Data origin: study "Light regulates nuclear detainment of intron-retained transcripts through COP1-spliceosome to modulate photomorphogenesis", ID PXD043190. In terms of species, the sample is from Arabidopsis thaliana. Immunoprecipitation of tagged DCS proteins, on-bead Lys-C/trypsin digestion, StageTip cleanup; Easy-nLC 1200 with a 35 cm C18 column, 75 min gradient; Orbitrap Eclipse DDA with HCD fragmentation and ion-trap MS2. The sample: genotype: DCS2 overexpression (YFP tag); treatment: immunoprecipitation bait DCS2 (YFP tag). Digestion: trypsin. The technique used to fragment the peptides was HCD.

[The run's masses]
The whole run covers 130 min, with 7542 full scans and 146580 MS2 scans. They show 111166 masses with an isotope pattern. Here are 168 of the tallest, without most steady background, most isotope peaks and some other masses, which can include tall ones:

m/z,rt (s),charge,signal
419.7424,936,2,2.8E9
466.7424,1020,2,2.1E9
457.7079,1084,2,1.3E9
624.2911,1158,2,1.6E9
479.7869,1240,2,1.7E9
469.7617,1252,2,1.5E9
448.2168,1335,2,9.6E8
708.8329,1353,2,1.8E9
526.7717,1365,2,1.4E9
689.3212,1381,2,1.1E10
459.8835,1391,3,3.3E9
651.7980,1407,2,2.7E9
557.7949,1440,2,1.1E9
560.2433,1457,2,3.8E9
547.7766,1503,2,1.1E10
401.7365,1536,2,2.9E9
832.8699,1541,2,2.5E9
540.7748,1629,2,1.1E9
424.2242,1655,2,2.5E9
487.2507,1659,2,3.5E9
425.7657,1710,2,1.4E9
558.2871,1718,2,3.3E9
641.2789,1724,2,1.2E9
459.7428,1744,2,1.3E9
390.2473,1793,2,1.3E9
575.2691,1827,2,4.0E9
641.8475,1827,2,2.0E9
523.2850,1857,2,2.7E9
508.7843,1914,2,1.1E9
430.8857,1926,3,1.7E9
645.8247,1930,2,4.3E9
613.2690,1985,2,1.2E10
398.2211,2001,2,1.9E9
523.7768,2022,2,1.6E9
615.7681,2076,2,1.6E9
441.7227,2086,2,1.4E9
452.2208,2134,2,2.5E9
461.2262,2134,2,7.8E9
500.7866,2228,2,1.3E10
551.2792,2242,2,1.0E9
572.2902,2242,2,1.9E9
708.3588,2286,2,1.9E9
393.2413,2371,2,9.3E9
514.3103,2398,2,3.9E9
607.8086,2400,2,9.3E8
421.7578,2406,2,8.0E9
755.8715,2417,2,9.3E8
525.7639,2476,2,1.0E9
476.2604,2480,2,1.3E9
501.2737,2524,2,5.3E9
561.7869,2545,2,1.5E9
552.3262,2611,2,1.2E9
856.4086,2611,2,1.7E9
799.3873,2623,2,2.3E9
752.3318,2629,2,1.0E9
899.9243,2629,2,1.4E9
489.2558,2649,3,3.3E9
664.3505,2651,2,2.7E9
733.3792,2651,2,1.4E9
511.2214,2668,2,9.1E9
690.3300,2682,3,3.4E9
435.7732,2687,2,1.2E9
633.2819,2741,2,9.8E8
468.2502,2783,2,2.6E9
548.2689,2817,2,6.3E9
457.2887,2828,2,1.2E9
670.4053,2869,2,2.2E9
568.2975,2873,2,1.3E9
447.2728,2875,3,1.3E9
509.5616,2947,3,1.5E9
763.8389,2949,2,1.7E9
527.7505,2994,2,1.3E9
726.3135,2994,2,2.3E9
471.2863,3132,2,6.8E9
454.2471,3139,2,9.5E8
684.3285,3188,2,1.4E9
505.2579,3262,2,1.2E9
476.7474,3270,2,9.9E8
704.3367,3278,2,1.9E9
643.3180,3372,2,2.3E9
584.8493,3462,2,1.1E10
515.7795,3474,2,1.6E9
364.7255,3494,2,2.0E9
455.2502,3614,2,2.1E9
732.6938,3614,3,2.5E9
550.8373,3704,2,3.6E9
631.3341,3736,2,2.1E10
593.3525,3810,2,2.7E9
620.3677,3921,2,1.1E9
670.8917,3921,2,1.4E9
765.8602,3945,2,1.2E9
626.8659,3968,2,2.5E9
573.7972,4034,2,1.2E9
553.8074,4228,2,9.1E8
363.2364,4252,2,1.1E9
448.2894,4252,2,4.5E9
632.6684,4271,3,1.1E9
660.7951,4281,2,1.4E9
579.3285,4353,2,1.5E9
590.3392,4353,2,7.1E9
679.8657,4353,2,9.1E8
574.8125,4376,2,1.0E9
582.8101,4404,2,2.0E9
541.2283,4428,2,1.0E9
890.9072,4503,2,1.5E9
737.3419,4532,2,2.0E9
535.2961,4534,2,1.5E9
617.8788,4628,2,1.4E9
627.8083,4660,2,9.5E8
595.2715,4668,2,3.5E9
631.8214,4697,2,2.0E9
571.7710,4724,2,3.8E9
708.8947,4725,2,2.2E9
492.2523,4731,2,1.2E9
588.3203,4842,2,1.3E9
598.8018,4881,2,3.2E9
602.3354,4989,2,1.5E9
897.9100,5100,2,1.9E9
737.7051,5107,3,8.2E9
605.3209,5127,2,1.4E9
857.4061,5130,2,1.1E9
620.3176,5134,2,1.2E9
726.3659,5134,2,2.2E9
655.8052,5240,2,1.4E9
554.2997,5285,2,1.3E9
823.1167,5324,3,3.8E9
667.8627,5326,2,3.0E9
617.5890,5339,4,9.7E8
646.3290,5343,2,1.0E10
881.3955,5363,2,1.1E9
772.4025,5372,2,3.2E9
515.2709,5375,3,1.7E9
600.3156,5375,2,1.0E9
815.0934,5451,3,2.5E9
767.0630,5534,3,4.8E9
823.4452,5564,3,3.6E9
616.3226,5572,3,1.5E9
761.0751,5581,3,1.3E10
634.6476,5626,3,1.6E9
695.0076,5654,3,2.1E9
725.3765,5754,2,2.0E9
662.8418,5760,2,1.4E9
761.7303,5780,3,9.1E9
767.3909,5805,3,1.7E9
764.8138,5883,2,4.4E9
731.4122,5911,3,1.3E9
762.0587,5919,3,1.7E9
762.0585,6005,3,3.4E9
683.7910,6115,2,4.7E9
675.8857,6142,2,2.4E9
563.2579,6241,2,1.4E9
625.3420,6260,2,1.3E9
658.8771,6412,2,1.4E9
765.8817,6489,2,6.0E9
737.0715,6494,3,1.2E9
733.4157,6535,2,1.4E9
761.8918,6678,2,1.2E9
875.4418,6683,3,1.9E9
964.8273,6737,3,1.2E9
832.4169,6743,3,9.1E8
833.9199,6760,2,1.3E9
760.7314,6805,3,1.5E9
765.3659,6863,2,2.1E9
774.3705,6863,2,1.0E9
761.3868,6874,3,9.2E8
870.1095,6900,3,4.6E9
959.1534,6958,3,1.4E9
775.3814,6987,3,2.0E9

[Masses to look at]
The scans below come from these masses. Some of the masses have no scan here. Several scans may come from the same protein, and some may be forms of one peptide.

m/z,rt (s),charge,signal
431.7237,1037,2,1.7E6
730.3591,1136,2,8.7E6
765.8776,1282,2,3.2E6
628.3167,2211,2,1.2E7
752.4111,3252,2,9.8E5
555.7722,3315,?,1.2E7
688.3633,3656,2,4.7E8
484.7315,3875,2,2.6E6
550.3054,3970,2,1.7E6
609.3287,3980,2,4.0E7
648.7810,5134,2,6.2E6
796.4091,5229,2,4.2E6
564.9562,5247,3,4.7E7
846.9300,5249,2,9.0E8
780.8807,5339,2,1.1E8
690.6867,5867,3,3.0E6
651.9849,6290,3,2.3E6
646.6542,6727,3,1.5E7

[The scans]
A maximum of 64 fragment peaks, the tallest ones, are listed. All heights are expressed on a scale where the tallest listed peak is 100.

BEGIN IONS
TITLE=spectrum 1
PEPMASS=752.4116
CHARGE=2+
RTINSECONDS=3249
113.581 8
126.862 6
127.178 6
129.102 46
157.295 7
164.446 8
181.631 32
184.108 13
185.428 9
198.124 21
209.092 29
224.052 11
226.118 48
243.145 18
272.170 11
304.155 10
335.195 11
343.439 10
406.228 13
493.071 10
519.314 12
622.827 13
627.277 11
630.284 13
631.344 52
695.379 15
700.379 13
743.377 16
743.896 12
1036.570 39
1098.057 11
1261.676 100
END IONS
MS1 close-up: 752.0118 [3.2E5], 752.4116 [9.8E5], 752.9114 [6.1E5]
Identified fragments: 129.102: y1-H2O; 226.118: b2-NH3; 243.145: b2; 335.195: y3; 406.228: y4; 519.314: y5; 622.827: y11-NH3²⁺; 630.284: internal PQFQE; 631.344: y11²⁺; 695.379: y12²⁺; 743.377: b6; 743.896: prec-NH3²⁺; 1036.570: y9; 1261.676: y11
Peptide call: NKPQFQEIIASTK
Est. probability: 0.99
Runners-up: -

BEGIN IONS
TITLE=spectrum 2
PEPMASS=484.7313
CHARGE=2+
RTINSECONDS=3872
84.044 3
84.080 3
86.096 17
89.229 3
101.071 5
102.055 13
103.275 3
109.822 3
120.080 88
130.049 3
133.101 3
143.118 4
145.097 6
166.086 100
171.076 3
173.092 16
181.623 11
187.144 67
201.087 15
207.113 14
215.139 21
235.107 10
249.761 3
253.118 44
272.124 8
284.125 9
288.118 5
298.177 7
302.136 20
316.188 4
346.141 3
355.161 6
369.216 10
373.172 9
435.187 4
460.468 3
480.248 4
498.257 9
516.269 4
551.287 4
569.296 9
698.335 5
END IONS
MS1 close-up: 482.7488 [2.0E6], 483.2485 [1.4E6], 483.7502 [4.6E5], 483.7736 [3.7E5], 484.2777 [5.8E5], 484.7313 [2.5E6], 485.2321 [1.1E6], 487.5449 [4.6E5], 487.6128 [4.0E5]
Identified fragments: 84.044: imm(E-H2O); 86.096: imm(L/I); 102.055: imm(E); 120.080: imm(F); 145.097: internal TA-CO; 166.086: y1; 173.092: internal TA; 187.144: a2; 201.087: internal AE; 215.139: b2; 235.107: y2-H2O; 253.118: y2; 272.124: internal AEA; 284.125: internal TAE-H2O; 288.118: internal AES; 298.177: b3-H2O; 302.136: internal TAE; 316.188: b3; 369.216: b4-H2O; 373.172: internal TAEA; 435.187: y4-H2O; 498.257: b5-H2O; 516.269: b5; 569.296: b6-H2O; 698.335: b7-H2O
Peptide call: TLTAEAESF
Est. probability: 0.99
Runners-up: -

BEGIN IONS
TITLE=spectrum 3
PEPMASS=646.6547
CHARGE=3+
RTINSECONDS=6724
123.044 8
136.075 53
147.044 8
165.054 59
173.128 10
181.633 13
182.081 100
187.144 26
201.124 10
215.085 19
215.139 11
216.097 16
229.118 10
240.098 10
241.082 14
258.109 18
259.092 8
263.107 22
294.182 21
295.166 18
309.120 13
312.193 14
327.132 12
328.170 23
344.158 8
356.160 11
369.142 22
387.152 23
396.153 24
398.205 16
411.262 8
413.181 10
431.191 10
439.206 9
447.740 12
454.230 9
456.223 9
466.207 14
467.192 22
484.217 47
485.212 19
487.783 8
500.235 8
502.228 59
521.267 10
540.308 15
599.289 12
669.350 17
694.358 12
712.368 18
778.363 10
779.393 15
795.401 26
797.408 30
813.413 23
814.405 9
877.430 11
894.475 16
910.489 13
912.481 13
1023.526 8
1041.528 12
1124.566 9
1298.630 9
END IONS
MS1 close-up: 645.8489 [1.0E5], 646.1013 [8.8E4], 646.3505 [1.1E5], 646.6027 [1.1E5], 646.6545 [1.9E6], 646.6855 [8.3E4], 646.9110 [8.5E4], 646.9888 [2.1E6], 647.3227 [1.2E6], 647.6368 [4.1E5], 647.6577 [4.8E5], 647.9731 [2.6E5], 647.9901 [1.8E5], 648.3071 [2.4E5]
Identified fragments: 136.075: imm(Y); 173.128: internal TV-CO; 182.081: y1; 187.144: internal LT-CO; 201.124: internal TV; 215.139: internal LT; 216.097: b2; 229.118: internal VE; 240.098: internal EQ-H2O; 241.082: internal EE-H2O; 258.109: internal EQ; 259.092: internal EE; 294.182: internal PLT-H2O; 295.166: y2; 312.193: internal PLT; 327.132: b3-NH3; 344.158: b3; 369.142: internal EEQ-H2O; 387.152: internal EEQ; 411.262: internal PLTV; 413.181: b4-H2O; 431.191: b4; 484.217: b5-H2O; 500.235: internal EEQI; 502.228: b5; 540.308: internal PLTVE; 599.289: b6; 669.350: internal PLTVEE; 694.358: b7-H2O; 712.368: b7; 795.401: b8-H2O; 813.413: b8; 894.475: b9-H2O; 912.481: b9; 1023.526: b10-H2O; 1041.528: b10; 1298.630: b12
Peptide call: QSQSAPLTVEEQIMTIY
Est. probability: 0.99
Runners-up: -

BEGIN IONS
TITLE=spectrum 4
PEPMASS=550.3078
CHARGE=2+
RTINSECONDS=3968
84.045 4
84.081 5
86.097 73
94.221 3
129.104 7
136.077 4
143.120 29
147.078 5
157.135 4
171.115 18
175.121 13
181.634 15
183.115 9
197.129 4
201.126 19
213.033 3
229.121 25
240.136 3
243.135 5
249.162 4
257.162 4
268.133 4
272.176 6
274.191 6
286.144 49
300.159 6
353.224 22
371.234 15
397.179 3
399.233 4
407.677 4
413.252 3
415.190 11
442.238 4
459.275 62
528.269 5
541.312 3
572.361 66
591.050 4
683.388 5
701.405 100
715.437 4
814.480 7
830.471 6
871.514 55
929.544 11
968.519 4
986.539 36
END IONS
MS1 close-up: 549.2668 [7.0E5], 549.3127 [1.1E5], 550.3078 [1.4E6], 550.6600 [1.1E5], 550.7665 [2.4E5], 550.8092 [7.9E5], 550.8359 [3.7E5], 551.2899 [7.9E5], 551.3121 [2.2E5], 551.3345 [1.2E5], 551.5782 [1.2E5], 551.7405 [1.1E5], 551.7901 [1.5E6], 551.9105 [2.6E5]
Identified fragments: 84.045: imm(E-H2O); 86.097: imm(L/I); 143.120: internal GL-CO; 171.115: internal GL; 175.121: y1; 201.126: a2; 229.121: b2; 243.135: internal LE; 257.162: y2-NH3; 268.133: b3-H2O; 274.191: y2; 286.144: b3; 300.159: internal GLE; 399.233: y7-NH3²⁺; 415.190: internal DGLE; 459.275: y4; 528.269: b5; 541.312: prec-H2O²⁺; 572.361: y5; 683.388: y6-H2O; 701.405: y6; 814.480: y7; 871.514: y8; 968.519: y9-H2O; 986.539: y9
Peptide call: LDGLEIGQVR
Est. probability: 0.99
Runners-up: -

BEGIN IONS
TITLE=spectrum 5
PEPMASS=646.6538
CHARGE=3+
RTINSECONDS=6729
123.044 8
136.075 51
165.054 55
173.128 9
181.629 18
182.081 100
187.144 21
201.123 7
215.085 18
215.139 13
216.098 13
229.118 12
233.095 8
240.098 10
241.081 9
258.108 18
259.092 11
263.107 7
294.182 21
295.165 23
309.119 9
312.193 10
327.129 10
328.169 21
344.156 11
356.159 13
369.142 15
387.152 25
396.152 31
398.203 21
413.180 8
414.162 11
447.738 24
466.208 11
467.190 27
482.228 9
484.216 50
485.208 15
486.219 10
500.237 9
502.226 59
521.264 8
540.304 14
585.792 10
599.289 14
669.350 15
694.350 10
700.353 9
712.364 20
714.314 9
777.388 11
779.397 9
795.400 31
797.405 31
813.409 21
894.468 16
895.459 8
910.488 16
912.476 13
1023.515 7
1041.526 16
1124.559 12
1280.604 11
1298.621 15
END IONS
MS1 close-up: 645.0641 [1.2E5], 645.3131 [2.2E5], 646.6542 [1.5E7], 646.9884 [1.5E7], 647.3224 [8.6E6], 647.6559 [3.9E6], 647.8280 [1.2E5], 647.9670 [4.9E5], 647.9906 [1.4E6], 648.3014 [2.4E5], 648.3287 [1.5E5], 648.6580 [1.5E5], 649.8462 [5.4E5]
The same precursor as scan 3 and at about the same time. The peaks in common include that scan's b5, b7, b8, b9, b10, b12, y1 and y2.
Identified fragments: 136.075: imm(Y); 173.128: internal TV-CO; 182.081: y1; 187.144: internal LT-CO; 201.123: internal TV; 215.085: internal MT-H2O; 215.139: internal LT; 216.098: b2; 229.118: internal VE; 233.095: internal MT; 240.098: internal EQ-H2O; 241.081: internal EE-H2O; 258.108: internal EQ; 259.092: internal EE; 294.182: internal PLT-H2O; 295.165: y2; 312.193: internal PLT; 327.129: b3-NH3; 344.156: b3; 369.142: internal EEQ-H2O; 387.152: internal EEQ; 413.180: b4-H2O; 414.162: b4-NH3; 484.216: b5-H2O; 486.219: internal VEEQ; 500.237: internal EEQI; 502.226: b5; 540.304: internal PLTVE; 669.350: internal PLTVEE; 694.350: b7-H2O; 712.364: b7; 795.400: b8-H2O; 813.409: b8; 894.468: b9-H2O; 895.459: b9-NH3; 912.476: b9; 1023.515: b10-H2O; 1041.526: b10; 1280.604: b12-H2O; 1298.621: b12
Peptide call: QSQSAPLTVEEQIMTIY
Est. probability: 0.99
Runners-up: -

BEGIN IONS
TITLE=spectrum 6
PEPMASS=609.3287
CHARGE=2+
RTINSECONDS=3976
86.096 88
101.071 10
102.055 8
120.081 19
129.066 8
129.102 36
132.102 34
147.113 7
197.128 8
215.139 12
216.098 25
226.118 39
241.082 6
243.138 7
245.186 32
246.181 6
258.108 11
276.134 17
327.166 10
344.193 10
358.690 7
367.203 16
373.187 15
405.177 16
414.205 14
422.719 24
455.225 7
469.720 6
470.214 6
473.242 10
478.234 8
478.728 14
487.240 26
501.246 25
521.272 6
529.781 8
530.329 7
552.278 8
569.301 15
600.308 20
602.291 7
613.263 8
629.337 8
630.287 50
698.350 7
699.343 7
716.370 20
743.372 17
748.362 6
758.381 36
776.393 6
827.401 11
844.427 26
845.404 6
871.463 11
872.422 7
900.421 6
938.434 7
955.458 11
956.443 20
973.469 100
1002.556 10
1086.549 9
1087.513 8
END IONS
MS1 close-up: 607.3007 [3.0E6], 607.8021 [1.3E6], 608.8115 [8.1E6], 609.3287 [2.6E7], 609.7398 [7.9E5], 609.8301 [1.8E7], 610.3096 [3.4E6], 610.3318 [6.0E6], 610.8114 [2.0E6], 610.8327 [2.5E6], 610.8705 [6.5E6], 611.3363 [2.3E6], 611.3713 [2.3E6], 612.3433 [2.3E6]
Identified fragments: 86.096: imm(L/I); 101.071: imm(Q); 102.055: imm(E); 120.081: imm(F); 132.102: y1; 216.098: b2; 226.118: internal PQ; 245.186: y2; 258.108: internal QE; 276.134: internal QF; 327.166: b3-NH3; 344.193: b3; 358.690: b6²⁺; 373.187: internal PQF; 405.177: internal FQE; 414.205: b7-NH3²⁺; 422.719: b7²⁺; 478.234: b8-H2O²⁺; 478.728: b8-NH3²⁺; 487.240: b8²⁺; 501.246: internal PQFQ; 552.278: b5-NH3; 569.301: b5; 630.287: internal PQFQE; 699.343: b6-NH3; 716.370: b6; 743.372: internal PQFQEI; 827.401: b7-NH3; 844.427: b7; 955.458: b8-H2O; 956.443: b8-NH3; 973.469: b8; 1002.556: y8; 1086.549: b9
Peptide call: TNKPQFQEII
Est. probability: 0.99
Runners-up: -

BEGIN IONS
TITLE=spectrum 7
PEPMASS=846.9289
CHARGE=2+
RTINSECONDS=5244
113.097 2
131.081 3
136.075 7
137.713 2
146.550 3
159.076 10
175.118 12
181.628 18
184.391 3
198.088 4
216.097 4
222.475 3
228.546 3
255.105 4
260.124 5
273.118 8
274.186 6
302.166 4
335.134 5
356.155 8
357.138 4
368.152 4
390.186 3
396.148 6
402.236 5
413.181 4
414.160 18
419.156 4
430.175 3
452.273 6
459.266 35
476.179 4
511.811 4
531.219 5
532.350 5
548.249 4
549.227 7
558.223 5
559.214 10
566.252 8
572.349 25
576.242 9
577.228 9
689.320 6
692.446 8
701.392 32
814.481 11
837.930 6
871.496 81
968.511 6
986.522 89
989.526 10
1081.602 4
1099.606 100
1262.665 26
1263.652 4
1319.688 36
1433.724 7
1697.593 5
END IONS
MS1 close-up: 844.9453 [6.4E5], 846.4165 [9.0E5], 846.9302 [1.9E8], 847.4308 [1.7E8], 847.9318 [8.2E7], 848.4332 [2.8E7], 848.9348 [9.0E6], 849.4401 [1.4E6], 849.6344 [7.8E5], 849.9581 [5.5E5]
Relative to scan 4, the neutral mass is about 593.24 Da heavier. Shared peaks include that scan's y1, y2, y4, y5, y6, y7, y8 and y9.
Identified fragments: 131.081: a2; 136.075: imm(Y); 159.076: b2; 175.118: y1; 198.088: internal TN-H2O; 216.097: internal TN; 255.105: internal GTN-H2O; 260.124: b3; 273.118: internal GTN; 274.186: y2; 335.134: internal NGY; 356.155: b4-H2O; 357.138: b4-NH3; 413.181: b5-H2O; 414.160: b5-NH3; 459.266: y4; 572.349: y5; 576.242: b6-H2O; 577.228: b6-NH3; 689.320: b7-H2O; 701.392: y6; 814.481: y7; 837.930: prec-H2O²⁺; 871.496: y8; 968.511: y9-H2O; 986.522: y9; 1081.602: y10-H2O; 1099.606: y10; 1262.665: y11; 1319.688: y12; 1433.724: y13
Peptide call: TGTNGYLDGLEIGQVR
Est. probability: 0.99
Runners-up: -

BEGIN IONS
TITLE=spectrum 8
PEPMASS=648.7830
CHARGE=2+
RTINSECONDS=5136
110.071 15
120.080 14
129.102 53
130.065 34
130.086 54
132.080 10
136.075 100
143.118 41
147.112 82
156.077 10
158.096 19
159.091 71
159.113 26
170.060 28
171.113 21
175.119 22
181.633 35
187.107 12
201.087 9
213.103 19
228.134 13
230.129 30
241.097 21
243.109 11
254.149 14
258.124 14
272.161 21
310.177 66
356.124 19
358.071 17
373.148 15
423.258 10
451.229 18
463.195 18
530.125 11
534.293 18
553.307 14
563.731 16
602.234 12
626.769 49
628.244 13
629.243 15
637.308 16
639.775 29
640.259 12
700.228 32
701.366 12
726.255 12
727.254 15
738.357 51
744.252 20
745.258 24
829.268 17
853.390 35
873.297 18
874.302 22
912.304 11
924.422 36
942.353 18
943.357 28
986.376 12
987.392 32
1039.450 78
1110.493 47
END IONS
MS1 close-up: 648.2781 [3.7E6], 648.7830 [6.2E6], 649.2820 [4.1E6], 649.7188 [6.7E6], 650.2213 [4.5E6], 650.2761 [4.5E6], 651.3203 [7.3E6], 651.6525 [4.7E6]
Identified fragments: 120.080: imm(F); 159.091: imm(W); 175.119: y1; 230.129: a2; 258.124: b2; 373.148: b3; 451.229: y3; 463.195: internal WFE; 637.308: y4; 639.775: prec-H2O²⁺; 738.357: y5; 853.390: y6; 924.422: y7; 1039.450: y8; 1110.493: y9
Peptide call: WADADTWFER
Est. probability: 0.99
Runners-up: -

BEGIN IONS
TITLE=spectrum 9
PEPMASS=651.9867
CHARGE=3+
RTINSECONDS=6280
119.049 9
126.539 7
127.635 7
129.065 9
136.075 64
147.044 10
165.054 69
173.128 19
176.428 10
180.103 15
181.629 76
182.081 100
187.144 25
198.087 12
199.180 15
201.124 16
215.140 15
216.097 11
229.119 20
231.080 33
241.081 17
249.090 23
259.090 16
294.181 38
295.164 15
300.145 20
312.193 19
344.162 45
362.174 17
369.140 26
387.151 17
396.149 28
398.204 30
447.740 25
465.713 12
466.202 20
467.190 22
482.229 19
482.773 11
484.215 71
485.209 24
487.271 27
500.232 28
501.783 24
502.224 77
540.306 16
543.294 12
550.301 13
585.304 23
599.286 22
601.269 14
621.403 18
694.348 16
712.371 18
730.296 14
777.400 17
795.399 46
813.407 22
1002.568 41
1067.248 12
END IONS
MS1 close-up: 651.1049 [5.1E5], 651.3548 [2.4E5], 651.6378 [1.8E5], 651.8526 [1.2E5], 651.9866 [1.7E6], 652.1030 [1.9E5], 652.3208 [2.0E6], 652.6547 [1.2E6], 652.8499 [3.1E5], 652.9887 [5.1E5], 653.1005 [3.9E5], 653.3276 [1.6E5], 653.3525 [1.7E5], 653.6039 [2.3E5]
Against scan 3, this peptide measures about 16.00 Da heavier. The peaks in common include that scan's b2, b3, b5, b6, b7, b8, y1 and y2.
Identified fragments: 136.075: imm(Y); 182.081: y1; 198.087: b2-H2O; 216.097: b2; 294.181: internal PLT-H2O; 295.164: y2; 312.193: internal PLT; 344.162: b3; 362.174: internal IM[Oxidation]T; 369.140: internal EEQ-H2O; 387.151: internal EEQ; 484.215: b5-H2O; 500.232: internal EEQI; 502.224: b5; 540.306: internal PLTVE; 599.286: b6; 694.348: b7-H2O; 712.371: b7; 795.399: b8-H2O; 813.407: b8
Peptide call: QSQSAPLTVEEQIM[Oxidation]TIY
Est. probability: 0.99
Runners-up: -

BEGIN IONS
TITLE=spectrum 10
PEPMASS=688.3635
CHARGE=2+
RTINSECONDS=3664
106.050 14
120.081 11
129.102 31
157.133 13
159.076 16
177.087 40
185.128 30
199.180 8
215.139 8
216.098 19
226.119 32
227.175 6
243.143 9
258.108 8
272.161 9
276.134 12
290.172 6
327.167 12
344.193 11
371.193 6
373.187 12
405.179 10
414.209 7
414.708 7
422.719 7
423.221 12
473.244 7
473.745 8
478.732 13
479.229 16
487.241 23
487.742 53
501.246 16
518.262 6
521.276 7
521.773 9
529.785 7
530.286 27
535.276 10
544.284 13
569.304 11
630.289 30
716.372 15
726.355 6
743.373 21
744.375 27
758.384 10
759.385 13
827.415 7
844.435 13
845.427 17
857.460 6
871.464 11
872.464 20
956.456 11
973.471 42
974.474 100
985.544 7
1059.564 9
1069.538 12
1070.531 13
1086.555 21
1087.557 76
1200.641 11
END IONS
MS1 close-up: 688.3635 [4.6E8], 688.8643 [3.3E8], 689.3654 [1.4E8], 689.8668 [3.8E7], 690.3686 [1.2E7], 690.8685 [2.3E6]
Relative to scan 6, this peptide measures about 158.07 Da heavier. Shared peaks include scan 6's b3, b5, b6, b7, b7²⁺, b8, b8²⁺ and b9. Moved by the same mass: scan 6's y1 to 290.172 (y3 here).
Identified fragments: 106.050: y1; 120.081: imm(F); 159.076: y2-H2O; 177.087: y2; 216.098: b2; 272.161: y3-H2O; 290.172: y3; 327.167: b3-NH3; 344.193: b3; 371.193: internal QEI; 373.187: internal PQF; 405.179: internal FQE; 414.209: b7-NH3²⁺; 414.708: b7-NH3²⁺ M+1; 422.719: b7²⁺; 478.732: b8-NH3²⁺; 487.241: b8²⁺; 501.246: internal PQFQ; 518.262: internal FQEI; 569.304: b5; 630.289: internal PQFQE; 716.372: b6; 743.373: internal PQFQEI; 844.435: b7; 956.456: b8-NH3; 973.471: b8; 1069.538: b9-NH3; 1086.555: b9
Peptide call: TNKPQFQEIIAS
Est. probability: 0.99
Runners-up: -

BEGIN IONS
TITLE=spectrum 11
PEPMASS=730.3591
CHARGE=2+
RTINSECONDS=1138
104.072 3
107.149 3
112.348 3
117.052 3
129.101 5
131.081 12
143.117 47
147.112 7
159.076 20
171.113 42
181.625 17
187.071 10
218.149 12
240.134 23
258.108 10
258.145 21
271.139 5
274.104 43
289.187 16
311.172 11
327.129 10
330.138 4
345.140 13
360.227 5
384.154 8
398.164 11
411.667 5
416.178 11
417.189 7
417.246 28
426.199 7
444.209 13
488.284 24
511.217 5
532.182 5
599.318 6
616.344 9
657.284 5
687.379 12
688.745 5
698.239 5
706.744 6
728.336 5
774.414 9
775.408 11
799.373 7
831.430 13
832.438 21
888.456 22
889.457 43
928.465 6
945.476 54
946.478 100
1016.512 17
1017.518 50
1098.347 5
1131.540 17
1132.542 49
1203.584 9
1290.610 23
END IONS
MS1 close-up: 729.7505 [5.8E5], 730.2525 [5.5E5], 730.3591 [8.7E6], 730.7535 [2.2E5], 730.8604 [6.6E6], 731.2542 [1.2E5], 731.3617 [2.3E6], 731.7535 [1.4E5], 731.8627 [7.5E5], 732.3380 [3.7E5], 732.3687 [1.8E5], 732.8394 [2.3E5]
Identified fragments: 129.101: y1-H2O; 131.081: internal SA-CO; 143.117: a2; 147.112: y1; 159.076: internal SA; 171.113: b2; 187.071: internal AD; 218.149: y2; 240.134: b3-H2O; 258.108: internal ADA; 258.145: b3; 271.139: internal AQA; 274.104: internal SAD; 289.187: y3; 311.172: b4-H2O; 345.140: internal SADA; 360.227: y4; 417.246: y5; 426.199: b5-H2O; 444.209: b5; 488.284: y6; 599.318: y7-NH3; 616.344: y7; 687.379: y8; 774.414: y9; 831.430: y10; 888.456: y11; 945.476: y12; 1016.512: y13; 1131.540: y14
Peptide call: AVSADAGGGSAQAGAAAK
Est. probability: 0.99
Runners-up: -

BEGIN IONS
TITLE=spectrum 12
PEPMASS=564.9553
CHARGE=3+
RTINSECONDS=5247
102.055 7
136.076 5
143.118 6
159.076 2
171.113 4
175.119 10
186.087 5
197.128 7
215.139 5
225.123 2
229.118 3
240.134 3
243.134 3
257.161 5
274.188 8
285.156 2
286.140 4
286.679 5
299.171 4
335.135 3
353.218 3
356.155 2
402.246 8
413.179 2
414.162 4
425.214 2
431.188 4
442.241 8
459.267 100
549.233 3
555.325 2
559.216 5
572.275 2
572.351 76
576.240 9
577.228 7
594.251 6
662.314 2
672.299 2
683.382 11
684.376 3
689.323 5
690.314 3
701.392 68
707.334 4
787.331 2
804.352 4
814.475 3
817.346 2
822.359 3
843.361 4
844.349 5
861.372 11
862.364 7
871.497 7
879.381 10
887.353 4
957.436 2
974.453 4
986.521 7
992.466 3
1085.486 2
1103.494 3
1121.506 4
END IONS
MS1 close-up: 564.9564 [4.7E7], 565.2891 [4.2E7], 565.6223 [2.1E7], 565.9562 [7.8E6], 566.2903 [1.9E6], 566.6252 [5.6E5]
Same neutral mass as scan 7, in a different charge state and at about the same time. The peaks in common include that scan's y1, y2, y4, y5, y6, y7, y8 and y9.
Identified fragments: 102.055: imm(E); 136.076: imm(Y); 143.118: internal GL-CO; 159.076: b2; 171.113: internal GL; 175.119: y1; 186.087: internal GQ; 215.139: internal LE-CO; 225.123: internal LE-H2O; 229.118: internal LD; 243.134: internal LE; 257.161: y2-NH3; 274.188: y2; 285.156: internal GQV; 286.140: internal LDG; 286.679: y5²⁺; 299.171: internal IGQ; 335.135: internal NGY; 356.155: b4-H2O; 402.246: y3; 413.179: b5-H2O; 414.162: b5-NH3; 431.188: b5; 442.241: y4-NH3; 459.267: y4; 555.325: y5-NH3; 572.351: y5; 576.240: b6-H2O; 577.228: b6-NH3; 594.251: b6; 683.382: y6-H2O; 689.323: b7-H2O; 690.314: b7-NH3; 701.392: y6; 707.334: b7; 804.352: b8-H2O; 814.475: y7; 822.359: b8; 861.372: b9-H2O; 862.364: b9-NH3; 871.497: y8; 879.381: b9; 974.453: b10-H2O; 986.521: y9; 992.466: b10; 1103.494: b11-H2O; 1121.506: b11
Peptide call: TGTNGYLDGLEIGQVR
Est. probability: 0.99
Runners-up: -

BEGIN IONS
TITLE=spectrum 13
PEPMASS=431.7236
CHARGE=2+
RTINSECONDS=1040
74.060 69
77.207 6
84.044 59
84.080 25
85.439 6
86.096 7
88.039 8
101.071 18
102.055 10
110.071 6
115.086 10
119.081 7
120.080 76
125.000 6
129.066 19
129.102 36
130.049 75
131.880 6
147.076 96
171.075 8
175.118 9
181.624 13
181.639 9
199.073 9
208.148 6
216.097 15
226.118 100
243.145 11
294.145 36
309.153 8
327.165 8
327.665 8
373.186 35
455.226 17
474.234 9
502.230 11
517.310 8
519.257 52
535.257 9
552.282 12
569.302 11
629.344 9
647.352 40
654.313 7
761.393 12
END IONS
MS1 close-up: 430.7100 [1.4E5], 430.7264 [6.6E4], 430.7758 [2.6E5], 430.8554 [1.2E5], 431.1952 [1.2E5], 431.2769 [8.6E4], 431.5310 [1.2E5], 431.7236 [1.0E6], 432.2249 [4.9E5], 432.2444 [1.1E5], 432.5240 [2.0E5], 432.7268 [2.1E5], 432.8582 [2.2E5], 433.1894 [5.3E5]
Compared with scan 6, the neutral mass is about 355.21 Da lighter. Shared peaks include that scan's b2 and b5. Shifted by that mass: scan 6's y8 to 647.352 (y5 here).
Identified fragments: 74.060: a1; 84.044: imm(Q-NH3); 84.080: imm(K-NH3); 101.071: imm(Q); 120.080: imm(F); 129.066: y1-H2O; 130.049: y1-NH3; 147.076: y1; 199.073: b2-NH3; 216.097: b2; 226.118: internal PQ; 243.145: internal NK; 294.145: y2; 327.165: b3-NH3; 373.186: internal PQF; 502.230: y4-NH3; 519.257: y4; 552.282: b5-NH3; 569.302: b5; 647.352: y5; 761.393: y6
Peptide call: TNKPQFQ
Est. probability: 0.98
Runners-up: -

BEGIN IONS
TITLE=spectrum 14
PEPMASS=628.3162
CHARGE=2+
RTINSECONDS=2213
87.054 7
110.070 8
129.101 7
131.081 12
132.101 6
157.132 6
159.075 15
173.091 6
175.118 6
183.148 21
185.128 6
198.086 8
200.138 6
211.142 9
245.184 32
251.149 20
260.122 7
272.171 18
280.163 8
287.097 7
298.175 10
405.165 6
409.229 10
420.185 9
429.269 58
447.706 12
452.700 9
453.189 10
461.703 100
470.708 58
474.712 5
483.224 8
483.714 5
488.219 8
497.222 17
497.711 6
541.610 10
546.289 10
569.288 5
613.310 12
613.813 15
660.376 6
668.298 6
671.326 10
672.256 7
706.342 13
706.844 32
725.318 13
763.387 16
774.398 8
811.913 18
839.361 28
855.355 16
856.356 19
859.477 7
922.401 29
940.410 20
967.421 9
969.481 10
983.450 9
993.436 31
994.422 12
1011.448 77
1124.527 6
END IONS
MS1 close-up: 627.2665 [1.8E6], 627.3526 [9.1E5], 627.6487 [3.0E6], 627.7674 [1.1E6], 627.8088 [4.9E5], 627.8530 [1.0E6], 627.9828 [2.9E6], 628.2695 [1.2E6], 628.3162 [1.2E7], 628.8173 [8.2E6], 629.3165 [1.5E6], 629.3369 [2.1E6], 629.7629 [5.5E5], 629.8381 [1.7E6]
Identified fragments: 87.054: imm(N); 110.070: imm(H); 132.101: y1; 157.132: internal AI-CO; 173.091: internal TA; 185.128: internal AI; 245.184: y2; 251.149: b2; 420.185: b8²⁺; 461.703: b9-H2O²⁺; 470.708: b9²⁺; 497.222: b10-H2O²⁺; 497.711: b10-NH3²⁺; 668.298: b6; 725.318: b7; 839.361: b8; 922.401: b9-H2O; 940.410: b9; 983.450: a10; 993.436: b10-H2O; 994.422: b10-NH3; 1011.448: b10; 1124.527: b11
Peptide call: IHSENSGNTAIL
Est. probability: 0.99
Runners-up: -

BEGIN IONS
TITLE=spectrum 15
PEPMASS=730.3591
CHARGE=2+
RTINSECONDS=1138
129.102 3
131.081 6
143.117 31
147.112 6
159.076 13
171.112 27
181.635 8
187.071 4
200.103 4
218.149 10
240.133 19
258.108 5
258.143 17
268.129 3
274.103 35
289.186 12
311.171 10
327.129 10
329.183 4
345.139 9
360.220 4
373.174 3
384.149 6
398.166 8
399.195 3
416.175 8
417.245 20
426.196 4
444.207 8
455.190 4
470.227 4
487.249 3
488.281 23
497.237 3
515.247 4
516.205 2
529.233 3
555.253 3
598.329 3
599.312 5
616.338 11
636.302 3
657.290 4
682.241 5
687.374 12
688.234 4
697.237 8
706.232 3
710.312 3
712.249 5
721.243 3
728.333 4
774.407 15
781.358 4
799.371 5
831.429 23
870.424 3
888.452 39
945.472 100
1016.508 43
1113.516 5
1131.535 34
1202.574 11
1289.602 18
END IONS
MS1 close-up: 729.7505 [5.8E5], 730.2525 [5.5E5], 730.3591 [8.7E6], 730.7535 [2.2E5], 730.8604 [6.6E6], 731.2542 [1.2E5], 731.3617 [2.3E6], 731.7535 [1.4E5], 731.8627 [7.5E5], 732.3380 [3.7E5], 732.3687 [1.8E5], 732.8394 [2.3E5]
Same precursor as scan 11 and at about the same time. Shared peaks include scan 11's y7, y8, y9, y10, y11, y12, y13 and y14.
Identified fragments: 129.102: y1-H2O; 131.081: internal SA-CO; 143.117: a2; 147.112: y1; 159.076: internal SA; 171.112: b2; 187.071: internal AD; 200.103: internal AQ; 218.149: y2; 240.133: b3-H2O; 258.108: internal ADA; 258.143: b3; 274.103: internal SAD; 289.186: y3; 311.171: b4-H2O; 329.183: b4; 345.139: internal SADA; 360.220: y4; 417.245: y5; 426.196: b5-H2O; 444.207: b5; 487.249: a6; 488.281: y6; 497.237: b6-H2O; 515.247: b6; 599.312: y7-NH3; 616.338: y7; 636.302: y16-H2O²⁺; 687.374: y8; 774.407: y9; 831.429: y10; 888.452: y11; 945.472: y12; 1016.508: y13; 1113.516: y14-H2O; 1131.535: y14; 1202.574: y15; 1289.602: y16
Peptide call: AVSADAGGGSAQAGAAAK
Est. probability: 0.99
Runners-up: -

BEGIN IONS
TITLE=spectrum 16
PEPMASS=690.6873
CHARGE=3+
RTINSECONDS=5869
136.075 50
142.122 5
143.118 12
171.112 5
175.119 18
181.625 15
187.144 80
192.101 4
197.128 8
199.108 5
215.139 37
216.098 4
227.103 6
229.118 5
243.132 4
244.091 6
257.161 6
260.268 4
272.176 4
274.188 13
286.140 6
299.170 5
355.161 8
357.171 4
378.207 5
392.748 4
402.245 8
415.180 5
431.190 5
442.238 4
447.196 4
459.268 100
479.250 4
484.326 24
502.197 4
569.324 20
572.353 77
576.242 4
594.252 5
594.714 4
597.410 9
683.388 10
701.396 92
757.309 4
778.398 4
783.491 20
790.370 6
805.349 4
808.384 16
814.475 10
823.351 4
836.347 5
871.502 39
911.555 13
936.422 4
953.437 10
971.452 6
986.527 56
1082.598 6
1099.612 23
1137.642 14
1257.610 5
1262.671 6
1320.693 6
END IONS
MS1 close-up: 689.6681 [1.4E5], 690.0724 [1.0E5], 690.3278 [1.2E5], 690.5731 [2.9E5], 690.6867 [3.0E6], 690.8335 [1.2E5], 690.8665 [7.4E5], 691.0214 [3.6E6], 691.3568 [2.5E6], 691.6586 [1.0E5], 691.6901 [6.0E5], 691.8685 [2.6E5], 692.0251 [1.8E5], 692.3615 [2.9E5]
Compared with scan 12, this peptide measures about 377.20 Da heavier. Shared peaks include scan 12's y2, y3, y4, y5, y6, y7, y8 and y9. Shifted by that mass: that scan's b5 to 808.384 (b8 here), b6 to 971.452 (b9 here).
Identified fragments: 136.075: imm(Y); 143.118: internal GL-CO; 171.112: internal GL; 175.119: y1; 187.144: a2; 197.128: b2-H2O; 215.139: b2; 216.098: internal TN; 229.118: internal LD; 243.132: internal LE; 257.161: y2-NH3; 274.188: y2; 286.140: internal LDG; 299.170: internal IGQ; 378.207: b3; 402.245: y3; 415.180: internal DGLE; 442.238: y4-NH3; 459.268: y4; 479.250: b4; 572.353: y5; 683.388: y6-H2O; 701.396: y6; 790.370: b8-H2O; 808.384: b8; 814.475: y7; 871.502: y8; 953.437: b9-H2O; 971.452: b9; 986.527: y9; 1082.598: y10-NH3; 1099.612: y10; 1262.671: y11
Peptide call: TIYTGTNGYLDGLEIGQVR
Est. probability: 0.99
Runners-up: -

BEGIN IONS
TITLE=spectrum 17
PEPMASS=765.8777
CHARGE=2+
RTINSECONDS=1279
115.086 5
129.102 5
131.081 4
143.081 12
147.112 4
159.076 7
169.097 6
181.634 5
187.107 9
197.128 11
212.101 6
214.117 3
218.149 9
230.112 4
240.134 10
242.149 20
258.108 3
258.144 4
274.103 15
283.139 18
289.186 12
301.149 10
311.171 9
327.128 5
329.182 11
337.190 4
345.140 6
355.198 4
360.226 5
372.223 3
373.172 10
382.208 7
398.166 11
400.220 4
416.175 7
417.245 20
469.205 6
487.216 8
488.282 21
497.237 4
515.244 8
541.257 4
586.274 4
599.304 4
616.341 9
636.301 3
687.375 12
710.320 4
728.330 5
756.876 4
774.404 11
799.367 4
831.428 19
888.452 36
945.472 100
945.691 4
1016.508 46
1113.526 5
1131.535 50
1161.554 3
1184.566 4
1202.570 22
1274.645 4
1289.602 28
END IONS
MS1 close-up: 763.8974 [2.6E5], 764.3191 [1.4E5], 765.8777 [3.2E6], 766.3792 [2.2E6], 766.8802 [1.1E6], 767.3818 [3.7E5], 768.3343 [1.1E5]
Compared with scan 11, this peptide measures about 71.04 Da heavier. The peaks in common include scan 11's y7, y8, y9, y10, y11, y12, y13 and y14. Shifted by that mass: scan 11's b2 to 242.149 (b3 here), b3 to 329.182 (b4 here), b5 to 515.244 (b6 here).
Identified fragments: 115.086: a2; 129.102: y1-H2O; 131.081: internal SA-CO; 143.081: b2; 147.112: y1; 159.076: internal SA; 169.097: internal VS-H2O; 187.107: internal VS; 214.117: internal AAA; 218.149: y2; 240.134: internal AVS-H2O; 242.149: b3; 258.108: internal ADA; 258.144: internal AVS; 274.103: internal SAD; 289.186: y3; 311.171: b4-H2O; 329.182: b4; 345.140: internal SADA; 360.226: y4; 372.223: a5; 373.172: internal VSAD; 382.208: b5-H2O; 400.220: b5; 417.245: y5; 488.282: y6; 497.237: b6-H2O; 515.244: b6; 586.274: b7; 616.341: y7; 636.301: y16-H2O²⁺; 687.375: y8; 756.876: prec-H2O²⁺; 774.404: y9; 831.428: y10; 888.452: y11; 945.472: y12; 1016.508: y13; 1113.526: y14-H2O; 1131.535: y14; 1184.566: y15-H2O; 1202.570: y15; 1289.602: y16
Peptide call: AAVSADAGGGSAQAGAAAK
Est. probability: 0.99
Runners-up: -

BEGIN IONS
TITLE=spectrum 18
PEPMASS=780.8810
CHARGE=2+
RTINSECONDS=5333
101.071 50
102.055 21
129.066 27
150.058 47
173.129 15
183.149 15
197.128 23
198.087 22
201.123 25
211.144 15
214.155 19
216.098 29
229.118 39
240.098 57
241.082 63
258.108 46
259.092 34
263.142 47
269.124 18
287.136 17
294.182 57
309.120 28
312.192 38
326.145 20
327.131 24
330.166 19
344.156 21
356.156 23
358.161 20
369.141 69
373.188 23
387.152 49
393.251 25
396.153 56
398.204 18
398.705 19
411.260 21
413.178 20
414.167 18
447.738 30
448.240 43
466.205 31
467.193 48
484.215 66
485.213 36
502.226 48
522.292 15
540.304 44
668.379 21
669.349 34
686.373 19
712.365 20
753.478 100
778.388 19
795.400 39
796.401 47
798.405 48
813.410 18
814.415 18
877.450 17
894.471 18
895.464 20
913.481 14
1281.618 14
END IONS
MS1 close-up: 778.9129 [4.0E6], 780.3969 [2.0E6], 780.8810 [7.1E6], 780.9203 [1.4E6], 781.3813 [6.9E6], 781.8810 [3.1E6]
Relative to scan 5, this peptide measures about 377.19 Da lighter. Shared peaks include scan 5's b2, b3, b5, b7 and b8.
Identified fragments: 101.071: a1; 102.055: imm(E); 150.058: y1; 198.087: b2-H2O; 216.098: b2; 263.142: y2; 269.124: internal QSA-H2O; 287.136: internal QSA; 294.182: internal PLT-H2O; 312.192: internal PLT; 326.145: b3-H2O; 327.131: b3-NH3; 330.166: internal TVE; 344.156: b3; 358.161: internal VEE; 369.141: internal EEQ-H2O; 373.188: y3-H2O; 387.152: internal EEQ; 411.260: internal PLTV; 413.178: b4-H2O; 414.167: b4-NH3; 484.215: b5-H2O; 502.226: b5; 540.304: internal PLTVE; 669.349: internal PLTVEE; 712.365: b7; 795.400: b8-H2O; 813.410: b8; 814.415: b8 M+1; 894.471: b9-H2O
Peptide call: QSQSAPLTVEEQIM
Est. probability: 0.99
Runners-up: -

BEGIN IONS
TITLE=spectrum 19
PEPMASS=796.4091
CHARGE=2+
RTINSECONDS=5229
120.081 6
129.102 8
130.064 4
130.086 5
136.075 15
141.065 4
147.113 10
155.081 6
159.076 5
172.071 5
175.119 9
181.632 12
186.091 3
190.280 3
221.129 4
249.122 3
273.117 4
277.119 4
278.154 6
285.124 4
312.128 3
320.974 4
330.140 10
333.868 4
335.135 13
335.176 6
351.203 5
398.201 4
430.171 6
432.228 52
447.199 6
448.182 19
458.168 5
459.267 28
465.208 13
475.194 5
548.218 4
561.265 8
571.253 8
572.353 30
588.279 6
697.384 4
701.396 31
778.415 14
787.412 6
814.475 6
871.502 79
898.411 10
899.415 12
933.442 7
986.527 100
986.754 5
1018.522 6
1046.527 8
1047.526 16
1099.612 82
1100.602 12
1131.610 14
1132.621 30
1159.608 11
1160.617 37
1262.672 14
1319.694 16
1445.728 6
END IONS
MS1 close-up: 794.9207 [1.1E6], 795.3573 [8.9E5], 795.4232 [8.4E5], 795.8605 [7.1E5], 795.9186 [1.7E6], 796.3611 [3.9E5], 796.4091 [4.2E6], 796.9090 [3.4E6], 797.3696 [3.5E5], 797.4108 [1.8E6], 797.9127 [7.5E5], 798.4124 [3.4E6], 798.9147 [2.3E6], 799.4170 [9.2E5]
Compared with scan 7, the neutral mass is about 101.04 Da lighter. Shared peaks include scan 7's y5, y6, y7, y8, y9, y10, y11 and y12.
Identified fragments: 136.075: imm(Y); 141.065: b2-H2O; 159.076: b2; 172.071: internal NG; 175.119: y1; 273.117: b3; 312.128: b4-H2O; 330.140: b4; 335.135: internal NGY; 459.267: y4; 475.194: b5-H2O; 572.353: y5; 588.279: b6-H2O; 701.396: y6; 787.412: prec-H2O²⁺; 814.475: y7; 871.502: y8; 986.527: y9; 1099.612: y10; 1262.672: y11; 1319.694: y12
Peptide call: GTNGYLDGLEIGQVR
Est. probability: 0.99
Runners-up: -

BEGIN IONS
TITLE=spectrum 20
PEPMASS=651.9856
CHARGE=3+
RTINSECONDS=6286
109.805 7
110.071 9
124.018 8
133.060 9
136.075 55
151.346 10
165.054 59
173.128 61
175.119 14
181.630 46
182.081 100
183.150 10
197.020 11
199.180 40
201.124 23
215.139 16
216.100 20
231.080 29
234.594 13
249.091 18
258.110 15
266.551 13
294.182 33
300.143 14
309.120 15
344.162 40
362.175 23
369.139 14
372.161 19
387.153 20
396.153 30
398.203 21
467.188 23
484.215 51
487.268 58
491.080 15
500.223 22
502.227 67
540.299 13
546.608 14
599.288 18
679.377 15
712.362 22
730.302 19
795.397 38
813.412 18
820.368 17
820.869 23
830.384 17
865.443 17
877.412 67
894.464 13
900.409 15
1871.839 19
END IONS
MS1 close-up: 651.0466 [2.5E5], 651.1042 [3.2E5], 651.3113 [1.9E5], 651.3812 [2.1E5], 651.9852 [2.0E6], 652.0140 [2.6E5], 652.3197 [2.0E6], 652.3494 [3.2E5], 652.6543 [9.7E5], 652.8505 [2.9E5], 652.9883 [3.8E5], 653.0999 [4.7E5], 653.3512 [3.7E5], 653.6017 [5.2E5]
Same precursor as scan 9 and at about the same time. The peaks in common include scan 9's b2, b3, b5, b6, b7, b8 and y1.
Identified fragments: 136.075: imm(Y); 182.081: y1; 216.100: b2; 344.162: b3; 362.175: internal IM[Oxidation]T; 369.139: internal EEQ-H2O; 387.153: internal EEQ; 484.215: b5-H2O; 502.227: b5; 599.288: b6; 712.362: b7; 795.397: b8-H2O; 813.412: b8; 894.464: b9-H2O
Peptide call: QSQSAPLTVEEQIM[Oxidation]TIY
Est. probability: 0.90
Runners-up: -

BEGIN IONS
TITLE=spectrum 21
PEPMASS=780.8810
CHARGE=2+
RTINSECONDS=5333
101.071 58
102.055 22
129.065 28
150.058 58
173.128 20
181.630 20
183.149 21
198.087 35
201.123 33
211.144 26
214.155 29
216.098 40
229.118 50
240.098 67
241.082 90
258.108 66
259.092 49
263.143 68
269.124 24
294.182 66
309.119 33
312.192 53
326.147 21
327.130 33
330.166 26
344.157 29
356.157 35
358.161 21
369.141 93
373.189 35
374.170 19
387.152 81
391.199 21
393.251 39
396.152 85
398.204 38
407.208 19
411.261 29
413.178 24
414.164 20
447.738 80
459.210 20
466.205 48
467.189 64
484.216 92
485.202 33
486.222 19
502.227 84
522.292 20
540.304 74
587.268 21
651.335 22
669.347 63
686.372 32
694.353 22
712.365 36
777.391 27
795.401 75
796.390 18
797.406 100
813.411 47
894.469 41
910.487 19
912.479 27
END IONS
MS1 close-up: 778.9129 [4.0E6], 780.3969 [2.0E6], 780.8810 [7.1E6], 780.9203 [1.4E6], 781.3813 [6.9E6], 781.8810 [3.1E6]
The same precursor as scan 18 and at about the same time. Shared peaks include that scan's b2, b3, b5, b7, b8, y1 and y2.
Identified fragments: 101.071: a1; 102.055: imm(E); 150.058: y1; 198.087: b2-H2O; 216.098: b2; 263.143: y2; 294.182: internal PLT-H2O; 312.192: internal PLT; 326.147: b3-H2O; 327.130: b3-NH3; 330.166: internal TVE; 344.157: b3; 358.161: internal VEE; 369.141: internal EEQ-H2O; 373.189: y3-H2O; 374.170: y3-NH3; 387.152: internal EEQ; 391.199: y3; 411.261: internal PLTV; 413.178: b4-H2O; 414.164: b4-NH3; 459.210: internal TVEE; 484.216: b5-H2O; 485.202: b5-NH3; 486.222: internal VEEQ; 502.227: b5; 540.304: internal PLTVE; 669.347: internal PLTVEE; 694.353: b7-H2O; 712.365: b7; 795.401: b8-H2O; 796.390: b8-NH3; 813.411: b8; 894.469: b9-H2O; 912.479: b9
Peptide call: QSQSAPLTVEEQIM
Est. probability: 0.99
Runners-up: -

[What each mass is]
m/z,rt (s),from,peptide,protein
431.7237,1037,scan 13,TNKPQFQ,atpA
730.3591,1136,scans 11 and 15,AVSADAGGGSAQAGAAAK,RPP0C
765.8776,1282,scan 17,AAVSADAGGGSAQAGAAAK,RPP0C
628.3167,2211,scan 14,IHSENSGNTAIL,RPP0C
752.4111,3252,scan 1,NKPQFQEIIASTK,atpA
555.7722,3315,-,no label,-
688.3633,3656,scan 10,TNKPQFQEIIAS,atpA
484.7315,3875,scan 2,TLTAEAESF,atpA
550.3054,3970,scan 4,LDGLEIGQVR,atpA
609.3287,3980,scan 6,TNKPQFQEII,atpA
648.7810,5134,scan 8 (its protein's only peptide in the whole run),WADADTWFER,hypothetical protein (A0A178WKP3) (rests on one peptide)
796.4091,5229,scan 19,GTNGYLDGLEIGQVR,atpA
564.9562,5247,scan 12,TGTNGYLDGLEIGQVR,atpA
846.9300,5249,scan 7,TGTNGYLDGLEIGQVR,atpA
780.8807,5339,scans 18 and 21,QSQSAPLTVEEQIM,atpA
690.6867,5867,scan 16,TIYTGTNGYLDGLEIGQVR,atpA
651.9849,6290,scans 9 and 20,QSQSAPLTVEEQIM[Oxidation]TIY,atpA
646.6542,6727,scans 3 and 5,QSQSAPLTVEEQIMTIY,atpA

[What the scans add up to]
- Scans 1, 2, 3, 4, 5, 6, 7, 9, 10, 12, 13, 16, 18, 19, 20 and 21: 11 peptides of ATP synthase subunit alpha, chloroplastic (atpA, P56757). These scans cover residues 423-455 and 467-489 of its 507 residues.
- Scans 11, 14, 15 and 17: 3 peptides of Large ribosomal subunit protein uL10x (RPP0C, P57691). These scans cover residues 67-78 and 282-300 of its 323 residues.